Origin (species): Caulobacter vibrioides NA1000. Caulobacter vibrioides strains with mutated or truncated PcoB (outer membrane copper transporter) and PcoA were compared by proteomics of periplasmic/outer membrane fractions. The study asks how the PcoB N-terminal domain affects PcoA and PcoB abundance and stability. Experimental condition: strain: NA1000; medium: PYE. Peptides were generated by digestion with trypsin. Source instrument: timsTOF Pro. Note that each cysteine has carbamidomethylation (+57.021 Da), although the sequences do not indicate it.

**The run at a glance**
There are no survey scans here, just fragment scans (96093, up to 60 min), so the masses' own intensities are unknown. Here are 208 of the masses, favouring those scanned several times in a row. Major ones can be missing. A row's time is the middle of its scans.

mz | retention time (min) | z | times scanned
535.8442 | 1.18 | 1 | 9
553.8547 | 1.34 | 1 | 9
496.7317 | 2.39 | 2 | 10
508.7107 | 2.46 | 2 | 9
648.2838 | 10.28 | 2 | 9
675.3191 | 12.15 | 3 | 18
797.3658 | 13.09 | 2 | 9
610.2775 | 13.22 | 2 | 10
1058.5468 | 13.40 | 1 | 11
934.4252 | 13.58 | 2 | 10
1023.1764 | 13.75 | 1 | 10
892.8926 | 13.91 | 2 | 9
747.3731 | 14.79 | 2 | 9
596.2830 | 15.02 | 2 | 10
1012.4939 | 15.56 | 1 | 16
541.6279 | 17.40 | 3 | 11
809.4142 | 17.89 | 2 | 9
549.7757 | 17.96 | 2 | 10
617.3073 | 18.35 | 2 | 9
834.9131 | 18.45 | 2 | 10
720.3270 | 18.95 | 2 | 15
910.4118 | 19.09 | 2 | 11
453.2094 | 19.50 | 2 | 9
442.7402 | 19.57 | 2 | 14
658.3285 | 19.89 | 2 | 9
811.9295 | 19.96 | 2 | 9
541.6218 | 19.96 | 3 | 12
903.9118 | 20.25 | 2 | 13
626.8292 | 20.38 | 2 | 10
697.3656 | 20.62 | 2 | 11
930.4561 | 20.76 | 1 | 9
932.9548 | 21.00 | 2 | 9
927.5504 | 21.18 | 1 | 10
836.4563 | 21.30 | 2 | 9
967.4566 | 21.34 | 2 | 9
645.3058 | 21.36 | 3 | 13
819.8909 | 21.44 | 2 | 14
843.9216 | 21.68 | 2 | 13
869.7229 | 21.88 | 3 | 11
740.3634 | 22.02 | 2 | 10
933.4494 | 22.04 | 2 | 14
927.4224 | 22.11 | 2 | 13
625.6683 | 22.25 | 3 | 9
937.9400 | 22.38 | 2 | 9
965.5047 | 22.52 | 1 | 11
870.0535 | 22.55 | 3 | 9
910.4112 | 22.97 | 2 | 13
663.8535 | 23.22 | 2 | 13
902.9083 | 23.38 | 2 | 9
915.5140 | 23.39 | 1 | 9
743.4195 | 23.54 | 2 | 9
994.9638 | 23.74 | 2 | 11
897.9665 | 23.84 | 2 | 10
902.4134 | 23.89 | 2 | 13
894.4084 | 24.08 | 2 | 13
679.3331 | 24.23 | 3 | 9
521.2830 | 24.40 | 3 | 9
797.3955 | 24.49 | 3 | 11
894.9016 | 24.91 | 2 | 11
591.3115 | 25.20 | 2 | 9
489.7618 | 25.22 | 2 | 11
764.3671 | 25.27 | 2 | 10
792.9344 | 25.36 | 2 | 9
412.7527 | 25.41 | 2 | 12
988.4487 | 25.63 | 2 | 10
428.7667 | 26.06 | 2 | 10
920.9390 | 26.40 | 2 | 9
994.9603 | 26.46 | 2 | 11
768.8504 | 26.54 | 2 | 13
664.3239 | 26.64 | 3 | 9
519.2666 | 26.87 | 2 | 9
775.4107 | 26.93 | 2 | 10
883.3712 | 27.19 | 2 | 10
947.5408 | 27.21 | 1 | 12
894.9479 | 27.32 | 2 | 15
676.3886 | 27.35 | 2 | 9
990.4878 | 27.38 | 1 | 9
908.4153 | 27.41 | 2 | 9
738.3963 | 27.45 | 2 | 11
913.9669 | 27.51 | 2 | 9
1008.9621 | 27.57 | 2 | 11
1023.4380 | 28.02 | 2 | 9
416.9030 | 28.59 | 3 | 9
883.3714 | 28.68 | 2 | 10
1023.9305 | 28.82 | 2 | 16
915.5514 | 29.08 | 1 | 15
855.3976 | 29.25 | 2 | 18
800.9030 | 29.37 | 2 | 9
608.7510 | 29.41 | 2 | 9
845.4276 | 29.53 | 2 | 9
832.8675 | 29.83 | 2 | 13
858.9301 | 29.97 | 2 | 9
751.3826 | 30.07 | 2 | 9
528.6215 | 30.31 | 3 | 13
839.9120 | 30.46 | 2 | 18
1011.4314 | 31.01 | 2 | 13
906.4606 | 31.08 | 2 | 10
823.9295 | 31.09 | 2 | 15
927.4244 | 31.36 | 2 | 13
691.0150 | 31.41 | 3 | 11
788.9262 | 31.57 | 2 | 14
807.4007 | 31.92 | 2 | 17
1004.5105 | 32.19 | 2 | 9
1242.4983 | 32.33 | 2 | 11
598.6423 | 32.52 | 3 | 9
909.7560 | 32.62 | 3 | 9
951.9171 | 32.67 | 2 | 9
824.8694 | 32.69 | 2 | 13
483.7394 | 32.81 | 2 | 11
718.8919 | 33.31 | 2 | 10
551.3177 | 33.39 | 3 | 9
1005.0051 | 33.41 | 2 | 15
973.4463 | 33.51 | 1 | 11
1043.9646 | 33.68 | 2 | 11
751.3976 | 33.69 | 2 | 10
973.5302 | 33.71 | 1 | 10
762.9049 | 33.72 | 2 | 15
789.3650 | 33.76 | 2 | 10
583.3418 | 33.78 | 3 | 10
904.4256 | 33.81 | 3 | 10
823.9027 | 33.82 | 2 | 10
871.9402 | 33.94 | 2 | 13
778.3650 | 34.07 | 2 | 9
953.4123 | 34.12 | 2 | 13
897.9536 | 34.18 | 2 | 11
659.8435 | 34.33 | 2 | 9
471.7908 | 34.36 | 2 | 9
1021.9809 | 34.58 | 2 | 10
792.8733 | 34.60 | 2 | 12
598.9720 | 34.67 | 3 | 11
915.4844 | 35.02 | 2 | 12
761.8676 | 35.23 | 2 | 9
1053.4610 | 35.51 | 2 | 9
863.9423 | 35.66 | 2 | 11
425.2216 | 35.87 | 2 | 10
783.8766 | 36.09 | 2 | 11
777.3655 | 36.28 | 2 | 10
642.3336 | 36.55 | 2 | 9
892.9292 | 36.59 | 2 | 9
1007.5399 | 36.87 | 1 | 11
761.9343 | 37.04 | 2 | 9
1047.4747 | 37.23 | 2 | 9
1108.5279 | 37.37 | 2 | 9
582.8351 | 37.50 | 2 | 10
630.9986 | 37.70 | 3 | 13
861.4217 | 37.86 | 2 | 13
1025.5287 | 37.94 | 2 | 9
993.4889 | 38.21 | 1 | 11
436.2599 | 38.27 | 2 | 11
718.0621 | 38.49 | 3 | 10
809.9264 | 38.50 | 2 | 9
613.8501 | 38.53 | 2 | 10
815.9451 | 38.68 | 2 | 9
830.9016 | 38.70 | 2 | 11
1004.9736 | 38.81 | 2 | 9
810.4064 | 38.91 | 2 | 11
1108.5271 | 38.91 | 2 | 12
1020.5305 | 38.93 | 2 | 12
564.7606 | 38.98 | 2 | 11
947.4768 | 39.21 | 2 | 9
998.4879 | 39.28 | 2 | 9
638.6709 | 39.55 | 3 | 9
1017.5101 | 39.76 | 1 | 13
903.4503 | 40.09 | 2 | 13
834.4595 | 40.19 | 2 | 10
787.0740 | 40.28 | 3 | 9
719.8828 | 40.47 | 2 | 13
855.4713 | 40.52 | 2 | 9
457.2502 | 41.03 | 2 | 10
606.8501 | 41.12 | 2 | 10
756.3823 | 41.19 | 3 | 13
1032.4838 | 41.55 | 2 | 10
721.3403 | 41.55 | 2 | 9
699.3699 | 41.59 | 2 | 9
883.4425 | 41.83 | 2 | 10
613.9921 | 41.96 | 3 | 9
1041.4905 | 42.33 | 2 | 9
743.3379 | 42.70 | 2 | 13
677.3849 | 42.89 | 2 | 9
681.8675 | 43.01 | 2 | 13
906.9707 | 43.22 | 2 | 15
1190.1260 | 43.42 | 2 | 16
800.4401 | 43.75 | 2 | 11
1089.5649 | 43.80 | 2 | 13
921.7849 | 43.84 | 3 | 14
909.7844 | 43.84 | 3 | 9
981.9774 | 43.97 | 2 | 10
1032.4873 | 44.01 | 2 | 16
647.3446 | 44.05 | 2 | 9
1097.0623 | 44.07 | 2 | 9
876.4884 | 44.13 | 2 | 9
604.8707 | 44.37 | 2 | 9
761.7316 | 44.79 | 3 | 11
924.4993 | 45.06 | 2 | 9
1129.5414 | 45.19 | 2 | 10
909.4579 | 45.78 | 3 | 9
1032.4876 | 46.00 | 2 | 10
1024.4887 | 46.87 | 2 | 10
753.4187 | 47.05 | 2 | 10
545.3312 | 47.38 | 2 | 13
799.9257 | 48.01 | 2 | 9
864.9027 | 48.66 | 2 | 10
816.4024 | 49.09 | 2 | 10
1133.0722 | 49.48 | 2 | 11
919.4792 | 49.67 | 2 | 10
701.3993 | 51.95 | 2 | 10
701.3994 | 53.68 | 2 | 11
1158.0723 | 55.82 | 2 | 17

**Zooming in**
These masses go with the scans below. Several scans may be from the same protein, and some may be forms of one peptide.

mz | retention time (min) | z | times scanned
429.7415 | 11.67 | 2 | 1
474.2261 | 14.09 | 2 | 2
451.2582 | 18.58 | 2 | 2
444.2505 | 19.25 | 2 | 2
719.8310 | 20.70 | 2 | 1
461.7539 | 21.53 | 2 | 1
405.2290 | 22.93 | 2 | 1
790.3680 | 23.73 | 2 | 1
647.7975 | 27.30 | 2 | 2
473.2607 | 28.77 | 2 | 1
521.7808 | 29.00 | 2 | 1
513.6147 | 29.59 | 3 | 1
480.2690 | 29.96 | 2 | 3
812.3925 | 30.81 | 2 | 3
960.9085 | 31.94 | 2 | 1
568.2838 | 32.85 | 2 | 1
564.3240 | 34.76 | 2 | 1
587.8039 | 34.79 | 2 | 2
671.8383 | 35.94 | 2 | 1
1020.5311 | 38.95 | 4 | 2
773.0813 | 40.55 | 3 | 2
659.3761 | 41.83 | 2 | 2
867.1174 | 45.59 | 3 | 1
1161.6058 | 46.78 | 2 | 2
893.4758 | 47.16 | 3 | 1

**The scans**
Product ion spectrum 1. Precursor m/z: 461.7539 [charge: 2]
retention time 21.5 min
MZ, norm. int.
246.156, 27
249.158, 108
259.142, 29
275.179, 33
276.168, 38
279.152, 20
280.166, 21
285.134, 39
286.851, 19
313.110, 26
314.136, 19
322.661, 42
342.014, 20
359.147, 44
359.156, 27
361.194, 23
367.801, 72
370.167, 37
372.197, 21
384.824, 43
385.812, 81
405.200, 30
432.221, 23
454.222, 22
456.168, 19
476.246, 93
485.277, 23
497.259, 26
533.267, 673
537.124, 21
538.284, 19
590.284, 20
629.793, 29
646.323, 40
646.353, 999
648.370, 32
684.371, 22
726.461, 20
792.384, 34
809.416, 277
Putative IDs:
1) IYIGAETR (99%)
From: Heat-inducible transcription repressor HrcA (hrcA, B8GXP3)
Assigned peaks: 276.168 [y2], 476.246 [y4], 533.267 [y5], 646.353 [y6], 809.416 [y7], 792.384 [y7-NH3], 259.142 [b2-H2O], 249.158 [a2], 359.156 [internal-GAET]

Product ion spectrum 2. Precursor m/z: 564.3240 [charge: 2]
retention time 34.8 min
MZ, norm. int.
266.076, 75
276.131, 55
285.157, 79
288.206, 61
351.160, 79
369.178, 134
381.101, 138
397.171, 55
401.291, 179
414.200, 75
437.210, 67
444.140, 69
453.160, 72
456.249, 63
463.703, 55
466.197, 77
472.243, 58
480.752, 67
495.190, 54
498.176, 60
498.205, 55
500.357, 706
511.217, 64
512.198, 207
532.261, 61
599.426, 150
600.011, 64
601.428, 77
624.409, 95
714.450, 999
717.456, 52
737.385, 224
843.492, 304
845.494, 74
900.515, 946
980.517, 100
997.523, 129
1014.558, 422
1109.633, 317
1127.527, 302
Putative IDs:
1) LNGEDVVILR (99%)
From: Toxin ParE3 (parE3, Q9A4S4)
Assigned peaks: 288.206 [y2], 401.291 [y3], 500.357 [y4], 599.426 [y5], 714.450 [y6], 843.492 [y7], 900.515 [y8], 1014.558 [y9], 285.157 [b3], 414.200 [b4], 997.523 [y9-NH3], 397.171 [b4-NH3], 511.217 [b5-H2O], 512.198 [b5-NH3]

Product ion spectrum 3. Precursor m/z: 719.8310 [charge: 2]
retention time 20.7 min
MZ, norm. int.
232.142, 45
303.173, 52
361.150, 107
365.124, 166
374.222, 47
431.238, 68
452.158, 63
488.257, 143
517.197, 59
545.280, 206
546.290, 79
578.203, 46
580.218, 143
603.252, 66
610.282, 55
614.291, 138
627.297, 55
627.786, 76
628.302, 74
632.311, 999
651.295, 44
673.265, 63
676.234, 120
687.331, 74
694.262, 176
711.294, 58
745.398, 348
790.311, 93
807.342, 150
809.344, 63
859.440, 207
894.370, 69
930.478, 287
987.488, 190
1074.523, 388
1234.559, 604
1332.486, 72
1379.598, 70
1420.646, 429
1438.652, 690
Putative IDs:
1) GFCSGANLSGGGAAGR (99%)
From: Enoyl-CoA hydratase (CCNA_01927, A0A0H3C7R8)
Assigned peaks: 232.142 [y2], 303.173 [y3], 374.222 [y4], 431.238 [y5], 488.257 [y6], 545.280 [y7], 632.311 [y8], 745.398 [y9], 859.440 [y10], 930.478 [y11], 987.488 [y12], 1074.523 [y13], 1234.559 [y14], 365.124 [b3], 452.158 [b4], 580.218 [b6], 694.262 [b7], 807.342 [b8], 894.370 [b9], 614.291 [y8-H2O], 790.311 [b8-NH3], 1438.652 [parent]

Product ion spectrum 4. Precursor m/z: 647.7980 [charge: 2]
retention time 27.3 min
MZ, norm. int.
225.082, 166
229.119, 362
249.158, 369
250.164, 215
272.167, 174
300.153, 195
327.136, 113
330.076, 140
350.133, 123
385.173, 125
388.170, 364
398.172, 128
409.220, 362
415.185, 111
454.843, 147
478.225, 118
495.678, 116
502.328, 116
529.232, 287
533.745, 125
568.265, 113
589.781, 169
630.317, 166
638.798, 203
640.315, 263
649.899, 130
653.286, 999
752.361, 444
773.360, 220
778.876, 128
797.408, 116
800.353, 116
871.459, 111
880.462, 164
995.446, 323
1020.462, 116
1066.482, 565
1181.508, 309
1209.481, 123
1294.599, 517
Putative IDs:
1) IDADQVEDYAR (99%)
From: Methionine synthase (CCNA_02221, A0A0H3CA50)
Assigned peaks: 409.220 [y3], 653.286 [y5], 752.361 [y6], 995.446 [y8], 1066.482 [y9], 533.745 [y9^2], 1181.508 [y10], 229.119 [b2], 300.153 [b3], 415.185 [b4], 638.798 [parent-H2O^2], 1294.599 [parent], 350.133 [internal-DYA]

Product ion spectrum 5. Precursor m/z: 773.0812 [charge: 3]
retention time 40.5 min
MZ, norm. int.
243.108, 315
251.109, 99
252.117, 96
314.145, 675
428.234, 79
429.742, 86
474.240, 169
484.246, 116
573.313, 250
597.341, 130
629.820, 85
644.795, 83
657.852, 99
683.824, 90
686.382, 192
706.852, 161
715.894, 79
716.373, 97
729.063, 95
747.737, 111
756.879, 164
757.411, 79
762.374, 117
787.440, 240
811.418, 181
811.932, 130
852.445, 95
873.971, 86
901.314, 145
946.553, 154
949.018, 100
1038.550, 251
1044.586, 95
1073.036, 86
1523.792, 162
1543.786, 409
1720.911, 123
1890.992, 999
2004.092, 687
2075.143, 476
Putative IDs:
1) NQAIGIVPLHDDGTVTLVGQNR (99%)
From: GDP-mannose pyrophosphatase (CCNA_02735, A0A0H3CBD9)
Assigned peaks: 474.240 [y4], 573.313 [y5], 686.382 [y6], 787.440 [y7], 1044.586 [y10], 811.418 [y15^2], 1720.911 [y16], 1890.992 [y18], 2004.092 [y19], 2075.143 [y20], 243.108 [b2], 314.145 [b3], 484.246 [b5], 597.341 [b6], 716.373 [b14^2], 852.445 [y16-NH3^2], 756.879 [b15-H2O^2]

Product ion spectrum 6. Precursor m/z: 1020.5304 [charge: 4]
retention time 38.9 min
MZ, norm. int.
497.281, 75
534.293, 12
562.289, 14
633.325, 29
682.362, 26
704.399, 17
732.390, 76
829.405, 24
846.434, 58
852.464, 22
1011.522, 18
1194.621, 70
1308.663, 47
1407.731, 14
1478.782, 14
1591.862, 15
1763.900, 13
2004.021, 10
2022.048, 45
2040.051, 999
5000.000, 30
Putative IDs:
1) GGVALSPASIRNT[Dehydrated]M[Oxidation]QDLAQLGLLDAPHTSAGRMPTHAGLR (10%)
2) GGVALS[Dehydrated]PASIRNTM[Oxidation]QDLAQLGLLDAPHTSAGRMPTHAGLR (5%)
3) GGVALSPAS[Dehydrated]IRNTM[Oxidation]QDLAQLGLLDAPHTSAGRMPTHAGLR (5%)
4) GGVALSPASIRNTM[Oxidation]QD[Dehydrated]LAQLGLLDAPHTSAGRMPTHAGLR (5%)
Localization is not certain.
From: Heat-inducible transcription repressor HrcA (hrcA, B8GXP3), if the peptide is right
Assigned peaks (best match): 2022.048 [b20], 1011.522 [b20^2], 1763.900 [b35^2], 2040.051 [y20-H2O], 846.434 [b17-H2O^2], 2004.021 [b20-H2O]

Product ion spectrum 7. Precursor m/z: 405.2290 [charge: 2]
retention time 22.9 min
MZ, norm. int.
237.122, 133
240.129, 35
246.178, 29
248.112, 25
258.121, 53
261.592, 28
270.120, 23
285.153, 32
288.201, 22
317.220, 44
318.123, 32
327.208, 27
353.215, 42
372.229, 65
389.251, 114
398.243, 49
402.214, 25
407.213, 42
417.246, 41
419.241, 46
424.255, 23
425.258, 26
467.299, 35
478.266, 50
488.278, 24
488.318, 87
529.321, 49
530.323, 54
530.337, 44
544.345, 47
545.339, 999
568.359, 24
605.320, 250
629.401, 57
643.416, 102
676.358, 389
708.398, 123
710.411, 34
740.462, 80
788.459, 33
Putative IDs:
1) TYGVTLR (99%)
From: TonB-dependent receptor (CCNA_03444, A0A0H3CDA5)
Assigned peaks: 288.201 [y2], 389.251 [y3], 488.318 [y4], 545.339 [y5], 708.398 [y6], 372.229 [y3-NH3], 237.122 [a2]

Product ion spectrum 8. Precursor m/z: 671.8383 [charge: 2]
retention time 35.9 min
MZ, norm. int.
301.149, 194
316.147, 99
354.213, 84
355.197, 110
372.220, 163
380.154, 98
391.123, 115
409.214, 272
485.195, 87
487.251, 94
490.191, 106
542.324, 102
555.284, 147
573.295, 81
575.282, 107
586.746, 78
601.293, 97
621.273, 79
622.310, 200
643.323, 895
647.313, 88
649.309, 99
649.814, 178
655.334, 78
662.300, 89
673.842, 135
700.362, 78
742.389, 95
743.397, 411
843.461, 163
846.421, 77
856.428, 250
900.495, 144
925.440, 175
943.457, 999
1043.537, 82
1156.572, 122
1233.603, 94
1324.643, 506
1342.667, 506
Putative IDs:
1) VSGGVSNVSFSFR (99%)
From: Methionine synthase (CCNA_02221, A0A0H3CA50)
Assigned peaks: 409.214 [y3], 643.323 [y5], 742.389 [y6], 856.428 [y7], 943.457 [y8], 1156.572 [y11], 622.310 [y12^2], 301.149 [b4], 487.251 [b6], 601.293 [b7], 700.362 [b8], 925.440 [y8-H2O], 573.295 [a7], 1342.667 [parent]

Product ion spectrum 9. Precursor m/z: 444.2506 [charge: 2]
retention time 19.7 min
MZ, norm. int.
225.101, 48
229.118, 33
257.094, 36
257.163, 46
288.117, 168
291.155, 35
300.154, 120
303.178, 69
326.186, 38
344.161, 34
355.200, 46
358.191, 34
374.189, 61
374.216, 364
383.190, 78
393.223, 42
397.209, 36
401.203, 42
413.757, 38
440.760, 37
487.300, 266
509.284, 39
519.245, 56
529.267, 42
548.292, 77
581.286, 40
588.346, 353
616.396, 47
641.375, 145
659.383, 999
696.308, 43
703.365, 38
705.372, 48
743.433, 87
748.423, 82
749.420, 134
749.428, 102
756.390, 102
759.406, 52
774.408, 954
Putative IDs:
1) IDATIAGAR (99%)
From: DNA-3-methyladenine glycosylase I (CCNA_00386, A0A0H3C566)
Assigned peaks: 303.178 [y3], 374.216 [y4], 487.300 [y5], 588.346 [y6], 659.383 [y7], 774.408 [y8], 229.118 [b2], 300.154 [b3], 401.203 [b4], 641.375 [y7-H2O], 756.390 [y8-H2O], 383.190 [b4-H2O], 288.117 [internal-DAT]

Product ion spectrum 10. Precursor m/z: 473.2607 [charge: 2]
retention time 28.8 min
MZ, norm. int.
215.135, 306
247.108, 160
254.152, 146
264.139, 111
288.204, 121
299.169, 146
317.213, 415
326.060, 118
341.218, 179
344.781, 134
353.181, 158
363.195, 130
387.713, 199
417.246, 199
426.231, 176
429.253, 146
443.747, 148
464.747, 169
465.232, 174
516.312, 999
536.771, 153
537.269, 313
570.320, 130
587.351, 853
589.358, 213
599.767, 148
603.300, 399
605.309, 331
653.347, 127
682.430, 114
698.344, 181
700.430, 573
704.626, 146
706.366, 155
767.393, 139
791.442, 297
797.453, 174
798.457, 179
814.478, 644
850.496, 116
Putative IDs:
1) MNLAAQLGK (99%)
From: Toxin ParE3 (parE3, Q9A4S4)
Assigned peaks: 317.213 [y3], 516.312 [y5], 587.351 [y6], 700.430 [y7], 814.478 [y8], 570.320 [y6-NH3], 797.453 [y8-NH3], 464.747 [parent-NH3^2], 299.169 [internal-NLA], 798.457 [y8-NH3 isotope]

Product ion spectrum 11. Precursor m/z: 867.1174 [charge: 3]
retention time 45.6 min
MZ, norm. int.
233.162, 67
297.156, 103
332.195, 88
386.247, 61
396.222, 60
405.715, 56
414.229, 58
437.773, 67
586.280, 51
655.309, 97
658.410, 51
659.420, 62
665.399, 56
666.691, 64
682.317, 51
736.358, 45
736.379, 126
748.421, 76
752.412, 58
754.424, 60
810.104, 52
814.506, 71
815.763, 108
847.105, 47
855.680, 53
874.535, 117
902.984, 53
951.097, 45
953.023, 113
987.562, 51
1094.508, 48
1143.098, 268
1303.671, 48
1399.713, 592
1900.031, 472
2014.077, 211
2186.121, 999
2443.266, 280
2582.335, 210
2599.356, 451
Putative IDs:
1) GVGTVGDNPGLESSVGVVIDGVYRPR (60%)
From: TonB-dependent receptor (CCNA_03444, A0A0H3CDA5), if the peptide is right
Assigned peaks: 752.412 [y14^2], 1900.031 [y18], 2014.077 [y19], 2186.121 [y21], 1143.098 [y22^2], 2443.266 [y24], 414.229 [b5], 586.280 [b7], 297.156 [b4-H2O], 396.222 [b5-H2O], 682.317 [b8-H2O], 2599.356 [parent]
Probably co-isolated: FIAPDSNGDGVADLVLK (2+, m/z 865.95): 332.195 [b3], 658.410 [y6], 814.506 [y8], 1399.713 [y14]

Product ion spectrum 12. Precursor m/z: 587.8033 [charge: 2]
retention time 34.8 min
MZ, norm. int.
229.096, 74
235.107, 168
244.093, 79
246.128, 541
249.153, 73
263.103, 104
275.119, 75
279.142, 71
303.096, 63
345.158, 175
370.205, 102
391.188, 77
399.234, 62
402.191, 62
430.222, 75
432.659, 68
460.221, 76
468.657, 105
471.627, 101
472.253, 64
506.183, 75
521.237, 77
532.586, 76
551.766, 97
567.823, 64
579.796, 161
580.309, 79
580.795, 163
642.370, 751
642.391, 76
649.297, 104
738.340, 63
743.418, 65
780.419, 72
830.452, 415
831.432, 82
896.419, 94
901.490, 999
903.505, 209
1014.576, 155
Putative IDs:
1) CLASTPWIAR (99%)
From: GumN superfamily protein (CCNA_00732, A0A0H3C4G8)
Assigned peaks: 642.370 [y5], 743.418 [y6], 830.452 [y7], 901.490 [y8], 1014.576 [y9], 345.158 [b3], 246.128 [a2]

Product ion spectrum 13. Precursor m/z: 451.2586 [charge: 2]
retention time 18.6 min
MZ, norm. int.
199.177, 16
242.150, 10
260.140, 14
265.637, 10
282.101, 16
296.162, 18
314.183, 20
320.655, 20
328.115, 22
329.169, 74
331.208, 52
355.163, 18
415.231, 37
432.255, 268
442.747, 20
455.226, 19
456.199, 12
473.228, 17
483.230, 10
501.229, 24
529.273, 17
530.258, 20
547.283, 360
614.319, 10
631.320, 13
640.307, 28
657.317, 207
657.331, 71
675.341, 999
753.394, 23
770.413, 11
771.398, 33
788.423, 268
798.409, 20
Putative IDs:
1) LLQDTGVR (99%)
From: TonB-dependent receptor (CCNA_03444, A0A0H3CDA5)
Assigned peaks: 331.208 [y3], 432.255 [y4], 547.283 [y5], 675.341 [y6], 788.423 [y7], 314.183 [y3-NH3], 415.231 [y4-NH3], 529.273 [y5-H2O], 530.258 [y5-NH3], 657.331 [y6-H2O], 329.169 [y6-H2O^2], 770.413 [y7-H2O], 771.398 [y7-NH3], 442.747 [parent-NH3^2], 242.150 [internal-LQ]

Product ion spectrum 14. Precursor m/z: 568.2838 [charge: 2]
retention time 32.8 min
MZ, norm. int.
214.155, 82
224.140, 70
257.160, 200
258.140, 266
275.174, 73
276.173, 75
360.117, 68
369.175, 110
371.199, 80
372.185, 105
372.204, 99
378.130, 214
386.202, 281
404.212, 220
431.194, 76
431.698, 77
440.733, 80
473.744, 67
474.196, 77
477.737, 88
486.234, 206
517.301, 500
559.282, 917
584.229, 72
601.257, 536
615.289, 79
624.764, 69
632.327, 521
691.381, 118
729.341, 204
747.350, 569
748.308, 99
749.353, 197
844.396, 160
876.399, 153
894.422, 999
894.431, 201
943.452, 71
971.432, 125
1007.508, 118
Putative IDs:
1) QLFDDLEQK (99%)
From: Heat-inducible transcription repressor HrcA (hrcA, B8GXP3)
Assigned peaks: 275.174 [y2], 404.212 [y3], 517.301 [y4], 632.327 [y5], 747.350 [y6], 894.422 [y7], 1007.508 [y8], 257.160 [y2-H2O], 386.202 [y3-H2O], 729.341 [y6-H2O], 876.399 [y7-H2O], 224.140 [b2-H2O], 486.234 [b4-H2O], 601.257 [b5-H2O], 214.155 [a2], 559.282 [parent-H2O^2], 378.130 [internal-FDD]

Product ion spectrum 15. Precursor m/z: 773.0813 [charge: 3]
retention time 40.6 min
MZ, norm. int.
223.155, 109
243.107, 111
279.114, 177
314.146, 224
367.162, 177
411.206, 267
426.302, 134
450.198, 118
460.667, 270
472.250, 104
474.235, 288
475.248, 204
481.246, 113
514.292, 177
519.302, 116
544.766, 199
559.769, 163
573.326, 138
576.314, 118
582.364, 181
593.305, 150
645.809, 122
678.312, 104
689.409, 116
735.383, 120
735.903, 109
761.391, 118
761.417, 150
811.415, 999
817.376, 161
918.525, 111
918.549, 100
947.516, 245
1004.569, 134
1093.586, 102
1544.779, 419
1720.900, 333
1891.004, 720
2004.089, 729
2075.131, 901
Same precursor as scan 5 and at about the same time. The peaks in common include that scan's b2, b3, y15^2, y16, y18, y19 and y20.
Putative IDs:
1) NQAIGIVPLHDDGTVTLVGQNR (90%)
From: GDP-mannose pyrophosphatase (CCNA_02735, A0A0H3CBD9)
Assigned peaks: 811.415 [y15^2], 1720.900 [y16], 1891.004 [y18], 2004.089 [y19], 2075.131 [y20], 243.107 [b2], 314.146 [b3], 1093.586 [y21-NH3^2]

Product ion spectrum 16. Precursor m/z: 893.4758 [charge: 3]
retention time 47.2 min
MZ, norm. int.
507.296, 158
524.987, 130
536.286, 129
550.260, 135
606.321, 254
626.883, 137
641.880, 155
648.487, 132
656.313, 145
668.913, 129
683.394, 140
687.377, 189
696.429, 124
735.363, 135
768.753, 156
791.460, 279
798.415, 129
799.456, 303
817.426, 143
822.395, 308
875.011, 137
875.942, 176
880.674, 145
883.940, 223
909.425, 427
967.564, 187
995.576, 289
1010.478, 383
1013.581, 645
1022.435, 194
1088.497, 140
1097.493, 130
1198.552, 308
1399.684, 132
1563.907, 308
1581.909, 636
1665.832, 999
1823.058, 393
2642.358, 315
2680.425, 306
Putative IDs:
1) DIKDLTILTPGLTVTSTSSEASTTAR (90%)
From: TonB-dependent receptor (CCNA_03444, A0A0H3CDA5)
Assigned peaks: 606.321 [y6], 735.363 [y7], 822.395 [y8], 909.425 [y9], 1010.478 [y10], 1097.493 [y11], 1198.552 [y12], 1665.832 [y17], 883.940 [y18^2], 799.456 [b7], 1013.581 [b9], 507.296 [b9^2], 1581.909 [b15], 791.460 [b15^2], 995.576 [b9-H2O], 1563.907 [b15-H2O]

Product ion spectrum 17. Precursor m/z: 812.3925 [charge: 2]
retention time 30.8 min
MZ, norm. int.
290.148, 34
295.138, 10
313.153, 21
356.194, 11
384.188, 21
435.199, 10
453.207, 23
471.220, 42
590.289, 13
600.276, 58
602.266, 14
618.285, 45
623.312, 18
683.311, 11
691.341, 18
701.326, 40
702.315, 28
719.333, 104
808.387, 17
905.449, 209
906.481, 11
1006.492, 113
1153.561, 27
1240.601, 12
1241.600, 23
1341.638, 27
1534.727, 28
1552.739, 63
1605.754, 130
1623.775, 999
Putative IDs:
1) APNTSFTPGQGLYDR (99%)
From: TonB-dependent receptor (CCNA_03444, A0A0H3CDA5)
Assigned peaks: 290.148 [y2], 453.207 [y3], 623.312 [y5], 808.387 [y7], 905.449 [y8], 1006.492 [y9], 1153.561 [y10], 1240.601 [y11], 1341.638 [y12], 1552.739 [y14], 384.188 [b4], 471.220 [b5], 618.285 [b6], 719.333 [b7], 435.199 [y3-H2O], 1534.727 [y14-H2O], 600.276 [b6-H2O], 701.326 [b7-H2O], 702.315 [b7-NH3], 356.194 [a4], 590.289 [a6], 691.341 [a7], 1623.775 [parent], 295.138 [internal-PNT-H2O], 313.153 [internal-PNT]

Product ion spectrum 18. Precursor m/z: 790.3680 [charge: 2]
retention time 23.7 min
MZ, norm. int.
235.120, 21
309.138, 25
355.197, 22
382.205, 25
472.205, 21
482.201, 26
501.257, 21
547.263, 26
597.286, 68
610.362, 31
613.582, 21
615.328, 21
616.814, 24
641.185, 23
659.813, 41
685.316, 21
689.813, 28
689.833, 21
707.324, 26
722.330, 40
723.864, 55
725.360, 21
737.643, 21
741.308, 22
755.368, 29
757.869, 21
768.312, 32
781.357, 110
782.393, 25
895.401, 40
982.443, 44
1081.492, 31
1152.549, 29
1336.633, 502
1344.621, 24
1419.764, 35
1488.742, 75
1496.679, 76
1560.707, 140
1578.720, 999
Putative IDs:
1) NEPSAVSSTTSDAWK (90%)
From: Carboxypeptidase S (CCNA_00773, A0A0H3C6J6)
Assigned peaks: 707.324 [y6], 895.401 [y8], 982.443 [y9], 1152.549 [y11], 1336.633 [y13], 685.316 [b7], 659.813 [y13-H2O^2], 781.357 [parent-H2O^2], 355.197 [internal-PSAV]

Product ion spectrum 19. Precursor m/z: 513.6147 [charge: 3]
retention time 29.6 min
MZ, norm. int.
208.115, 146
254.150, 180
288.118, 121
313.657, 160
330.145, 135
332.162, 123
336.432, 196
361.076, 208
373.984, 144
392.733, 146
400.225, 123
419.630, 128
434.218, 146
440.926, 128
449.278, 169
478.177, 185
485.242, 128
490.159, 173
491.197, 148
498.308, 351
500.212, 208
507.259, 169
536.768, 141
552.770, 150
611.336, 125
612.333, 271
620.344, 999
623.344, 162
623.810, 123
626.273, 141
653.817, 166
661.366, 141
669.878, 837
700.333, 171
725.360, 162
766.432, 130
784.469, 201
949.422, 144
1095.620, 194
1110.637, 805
Putative IDs:
1) EAVEDVILNRPQR (90%)
From: Methionine synthase (CCNA_02221, A0A0H3CA50)
Assigned peaks: 498.308 [y8^2], 1110.637 [y9], 620.344 [y10^2], 669.878 [y11^2], 766.432 [y6-NH3], 611.336 [y10-H2O^2], 661.366 [y11-NH3^2]

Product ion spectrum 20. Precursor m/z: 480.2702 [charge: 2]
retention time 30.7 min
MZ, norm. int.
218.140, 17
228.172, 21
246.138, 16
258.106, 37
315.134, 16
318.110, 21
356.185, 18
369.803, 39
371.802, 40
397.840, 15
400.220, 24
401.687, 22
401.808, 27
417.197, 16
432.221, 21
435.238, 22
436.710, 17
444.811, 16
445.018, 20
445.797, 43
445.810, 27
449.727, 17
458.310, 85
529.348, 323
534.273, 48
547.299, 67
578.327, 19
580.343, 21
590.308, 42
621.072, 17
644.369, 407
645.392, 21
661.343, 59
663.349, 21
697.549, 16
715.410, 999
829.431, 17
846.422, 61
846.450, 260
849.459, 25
Putative IDs:
1) LMADAGIIR (99%)
From: DNA-3-methyladenine glycosylase I (CCNA_00386, A0A0H3C566)
Assigned peaks: 458.310 [y4], 529.348 [y5], 644.369 [y6], 715.410 [y7], 846.450 [y8], 829.431 [y8-NH3], 258.106 [internal-ADA], 318.110 [internal-MAD]

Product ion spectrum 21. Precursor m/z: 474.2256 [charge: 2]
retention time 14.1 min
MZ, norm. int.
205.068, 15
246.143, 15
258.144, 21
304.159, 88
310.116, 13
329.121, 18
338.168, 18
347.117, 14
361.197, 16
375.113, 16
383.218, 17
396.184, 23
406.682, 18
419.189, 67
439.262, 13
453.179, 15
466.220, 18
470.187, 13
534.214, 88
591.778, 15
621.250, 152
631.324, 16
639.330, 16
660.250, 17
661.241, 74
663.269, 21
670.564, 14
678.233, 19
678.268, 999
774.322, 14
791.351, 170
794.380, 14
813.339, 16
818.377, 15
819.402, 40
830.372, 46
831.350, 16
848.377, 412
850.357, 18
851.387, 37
Putative IDs:
1) VGLGSDDER (99%)
From: TonB-dependent receptor (CCNA_03444, A0A0H3CDA5)
Assigned peaks: 304.159 [y2], 419.189 [y3], 534.214 [y4], 621.250 [y5], 678.268 [y6], 791.351 [y7], 396.184 [y7^2], 848.377 [y8], 660.250 [y6-H2O], 661.241 [y6-NH3], 774.322 [y7-NH3], 830.372 [y8-H2O], 831.350 [y8-NH3], 258.144 [internal-LGS], 375.113 [internal-GSDD]

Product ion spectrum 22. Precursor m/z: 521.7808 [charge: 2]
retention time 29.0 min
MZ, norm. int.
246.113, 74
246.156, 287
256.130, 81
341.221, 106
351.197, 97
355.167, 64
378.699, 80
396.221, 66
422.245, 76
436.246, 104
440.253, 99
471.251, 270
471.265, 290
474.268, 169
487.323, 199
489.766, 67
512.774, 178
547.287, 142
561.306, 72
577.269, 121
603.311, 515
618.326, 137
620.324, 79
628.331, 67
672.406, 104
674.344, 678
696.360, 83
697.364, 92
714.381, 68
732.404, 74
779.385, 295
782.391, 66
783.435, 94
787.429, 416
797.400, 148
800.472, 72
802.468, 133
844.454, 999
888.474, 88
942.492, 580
Putative IDs:
1) TPGLAELDAR (99%)
From: Heat-inducible transcription repressor HrcA (hrcA, B8GXP3)
Assigned peaks: 246.156 [y2], 474.268 [y4], 603.311 [y5], 674.344 [y6], 787.429 [y7], 844.454 [y8], 471.251 [y9^2], 256.130 [b3], 440.253 [b5], 797.400 [b8], 351.197 [b4-H2O], 422.245 [b5-H2O], 779.385 [b8-H2O], 512.774 [parent-H2O^2]

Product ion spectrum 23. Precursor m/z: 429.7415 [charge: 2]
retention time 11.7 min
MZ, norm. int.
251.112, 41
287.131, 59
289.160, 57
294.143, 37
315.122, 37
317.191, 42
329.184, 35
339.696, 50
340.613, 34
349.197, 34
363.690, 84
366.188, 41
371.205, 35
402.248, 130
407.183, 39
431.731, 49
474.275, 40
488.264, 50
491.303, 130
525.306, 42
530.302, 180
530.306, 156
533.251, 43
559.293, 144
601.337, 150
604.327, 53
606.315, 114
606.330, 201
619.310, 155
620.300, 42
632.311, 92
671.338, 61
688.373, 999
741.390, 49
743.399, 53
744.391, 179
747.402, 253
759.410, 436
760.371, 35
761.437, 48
Putative IDs:
1) VASAQLNR (99%)
From: Toxin ParE3 (parE3, Q9A4S4)
Assigned peaks: 289.160 [y2], 402.248 [y3], 530.306 [y4], 601.337 [y5], 688.373 [y6], 759.410 [y7], 329.184 [b4], 671.338 [y6-NH3], 741.390 [y7-H2O], 371.205 [y7-H2O^2]

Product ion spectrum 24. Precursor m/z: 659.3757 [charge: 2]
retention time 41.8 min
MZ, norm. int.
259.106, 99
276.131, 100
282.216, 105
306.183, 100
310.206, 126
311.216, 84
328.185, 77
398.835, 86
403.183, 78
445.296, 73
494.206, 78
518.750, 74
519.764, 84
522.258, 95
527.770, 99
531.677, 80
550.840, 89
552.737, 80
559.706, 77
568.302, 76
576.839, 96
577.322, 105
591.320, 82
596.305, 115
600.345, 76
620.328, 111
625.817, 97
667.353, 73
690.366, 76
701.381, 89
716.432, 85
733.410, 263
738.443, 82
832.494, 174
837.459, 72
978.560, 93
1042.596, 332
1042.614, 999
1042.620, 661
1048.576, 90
Putative IDs:
1) FQPLVLTVDGTK (90%)
From: Carboxypeptidase S (CCNA_00773, A0A0H3C6J6)
Assigned peaks: 620.328 [y6], 733.410 [y7], 1042.614 [y10], 276.131 [b2], 403.183 [y4-NH3], 576.839 [y11-H2O^2], 577.322 [y11-NH3^2], 259.106 [b2-NH3], 568.302 [b5-NH3]

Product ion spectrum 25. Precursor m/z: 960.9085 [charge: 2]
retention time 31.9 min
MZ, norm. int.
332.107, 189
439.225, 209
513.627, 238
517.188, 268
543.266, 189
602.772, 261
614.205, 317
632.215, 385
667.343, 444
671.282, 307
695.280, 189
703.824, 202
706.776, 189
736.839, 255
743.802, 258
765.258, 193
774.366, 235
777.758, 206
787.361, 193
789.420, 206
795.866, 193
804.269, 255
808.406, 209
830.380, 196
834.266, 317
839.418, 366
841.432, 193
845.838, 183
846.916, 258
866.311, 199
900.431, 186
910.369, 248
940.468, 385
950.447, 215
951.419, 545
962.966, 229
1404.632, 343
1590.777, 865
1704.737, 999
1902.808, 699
Putative IDs:
1) TDN[Deamidated]GQDSDFTTADITYR (95%)
From: TonB-dependent receptor (CCNA_03444, A0A0H3CDA5)
Assigned peaks: 439.225 [y3], 667.343 [y5], 839.418 [y7], 940.468 [y8], 1404.632 [y12], 1704.737 [y15], 910.369 [y16^2], 332.107 [b3], 517.188 [b5], 632.215 [b6], 834.266 [b8], 614.205 [b6-H2O]

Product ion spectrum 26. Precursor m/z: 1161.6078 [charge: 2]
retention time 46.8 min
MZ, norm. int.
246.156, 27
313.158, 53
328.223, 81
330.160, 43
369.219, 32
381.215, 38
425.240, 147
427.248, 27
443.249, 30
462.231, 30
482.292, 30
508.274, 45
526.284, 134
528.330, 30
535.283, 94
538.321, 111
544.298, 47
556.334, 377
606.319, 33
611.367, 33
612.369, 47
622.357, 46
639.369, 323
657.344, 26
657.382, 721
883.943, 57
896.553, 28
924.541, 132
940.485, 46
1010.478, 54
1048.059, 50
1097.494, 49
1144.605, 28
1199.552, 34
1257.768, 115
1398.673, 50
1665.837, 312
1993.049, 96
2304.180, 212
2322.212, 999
Compared with scan 16, the neutral mass is about 356.20 Da lighter. Shared peaks include that scan's y6, y10, y11, y17 and y18^2. Moved by the same mass: that scan's b7 to 443.249 (b4 here), b9 to 657.382 (b6 here).
Putative IDs:
1) DLTILTPGLTVTSTSSEASTTAR (90%)
From: TonB-dependent receptor (CCNA_03444, A0A0H3CDA5)
Assigned peaks: 246.156 [y2], 535.283 [y5], 606.319 [y6], 1010.478 [y10], 1097.494 [y11], 1398.673 [y14], 1665.837 [y17], 883.943 [y18^2], 940.485 [y19^2], 1993.049 [y20], 443.249 [b4], 556.334 [b5], 657.382 [b6], 924.541 [b9], 425.240 [b4-H2O], 538.321 [b5-H2O], 639.369 [b6-H2O], 2322.212 [parent], 328.223 [internal-LTI]

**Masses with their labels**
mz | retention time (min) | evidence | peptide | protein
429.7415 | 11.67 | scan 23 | VASAQLNR | parE3
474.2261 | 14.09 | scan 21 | VGLGSDDER | TonB-dependent receptor (A0A0H3CDA5)
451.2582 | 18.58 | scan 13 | LLQDTGVR | TonB-dependent receptor (A0A0H3CDA5)
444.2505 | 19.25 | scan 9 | IDATIAGAR | DNA-3-methyladenine glycosylase I (A0A0H3C566)
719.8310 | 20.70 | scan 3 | GFCSGANLSGGGAAGR | Enoyl-CoA hydratase (A0A0H3C7R8)
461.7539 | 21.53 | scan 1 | IYIGAETR | hrcA
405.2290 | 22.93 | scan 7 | TYGVTLR | TonB-dependent receptor (A0A0H3CDA5)
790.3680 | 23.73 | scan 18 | NEPSAVSSTTSDAWK | Carboxypeptidase S (A0A0H3C6J6)
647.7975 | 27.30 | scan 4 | IDADQVEDYAR | Methionine synthase (A0A0H3CA50)
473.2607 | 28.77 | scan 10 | MNLAAQLGK | parE3
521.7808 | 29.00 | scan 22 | TPGLAELDAR | hrcA
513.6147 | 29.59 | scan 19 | EAVEDVILNRPQR | Methionine synthase (A0A0H3CA50)
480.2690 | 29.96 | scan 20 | LMADAGIIR | DNA-3-methyladenine glycosylase I (A0A0H3C566)
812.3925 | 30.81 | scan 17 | APNTSFTPGQGLYDR | TonB-dependent receptor (A0A0H3CDA5)
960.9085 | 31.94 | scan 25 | TDN[Deamidated]GQDSDFTTADITYR | TonB-dependent receptor (A0A0H3CDA5)
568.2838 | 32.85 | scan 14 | QLFDDLEQK | hrcA
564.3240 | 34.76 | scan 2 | LNGEDVVILR | parE3
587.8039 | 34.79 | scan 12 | CLASTPWIAR | GumN superfamily protein (A0A0H3C4G8)
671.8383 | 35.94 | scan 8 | VSGGVSNVSFSFR | Methionine synthase (A0A0H3CA50)
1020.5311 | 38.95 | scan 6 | GGVALSPASIRNT[Dehydrated]M[Oxidation]QDLAQLGLLDAPHTSAGRMPTHAGLR (only a guess) | hrcA, if the peptide is right
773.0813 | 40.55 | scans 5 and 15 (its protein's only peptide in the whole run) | NQAIGIVPLHDDGTVTLVGQNR | GDP-mannose pyrophosphatase (A0A0H3CBD9) (rests on one peptide)
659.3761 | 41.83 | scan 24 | FQPLVLTVDGTK | Carboxypeptidase S (A0A0H3C6J6)
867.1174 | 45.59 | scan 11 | GVGTVGDNPGLESSVGVVIDGVYRPR (uncertain) | TonB-dependent receptor (A0A0H3CDA5), if the peptide is right
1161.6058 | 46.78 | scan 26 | DLTILTPGLTVTSTSSEASTTAR | TonB-dependent receptor (A0A0H3CDA5)
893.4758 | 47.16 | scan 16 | DIKDLTILTPGLTVTSTSSEASTTAR | TonB-dependent receptor (A0A0H3CDA5)

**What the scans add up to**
- Scans 1, 14 and 22: 3 peptides of Heat-inducible transcription repressor HrcA (hrcA, B8GXP3). These scans cover residues 12-21, 270-278 and 296-303 of its 358 residues. Scan 6 may belong here too.
- Scans 2, 10 and 23: 3 peptides of Toxin ParE3 (parE3, Q9A4S4). These scans cover residues 29-36, 75-84 and 90-98 of its 100 residues.
- Scans 4, 8 and 19: 3 peptides of Methionine synthase (CCNA_02221, A0A0H3CA50). These scans cover residues 211-223, 267-279 and 859-869 of its 899 residues.
- Scans 7, 13, 16, 17, 21, 25 and 26: 7 peptides of TonB-dependent receptor (CCNA_03444, A0A0H3CDA5). These scans cover residues 63-96, 336-352, 432-446, 765-773 and 828-834 of its 837 residues. Scan 11 may belong here too.
- Scans 9 and 20: 2 peptides of DNA-3-methyladenine glycosylase I (CCNA_00386, A0A0H3C566). These scans cover residues 84-92 and 97-105 of its 195 residues.
- Scans 18 and 24: 2 peptides of Carboxypeptidase S (CCNA_00773, A0A0H3C6J6). These scans cover residues 398-412 and 450-461 of its 492 residues.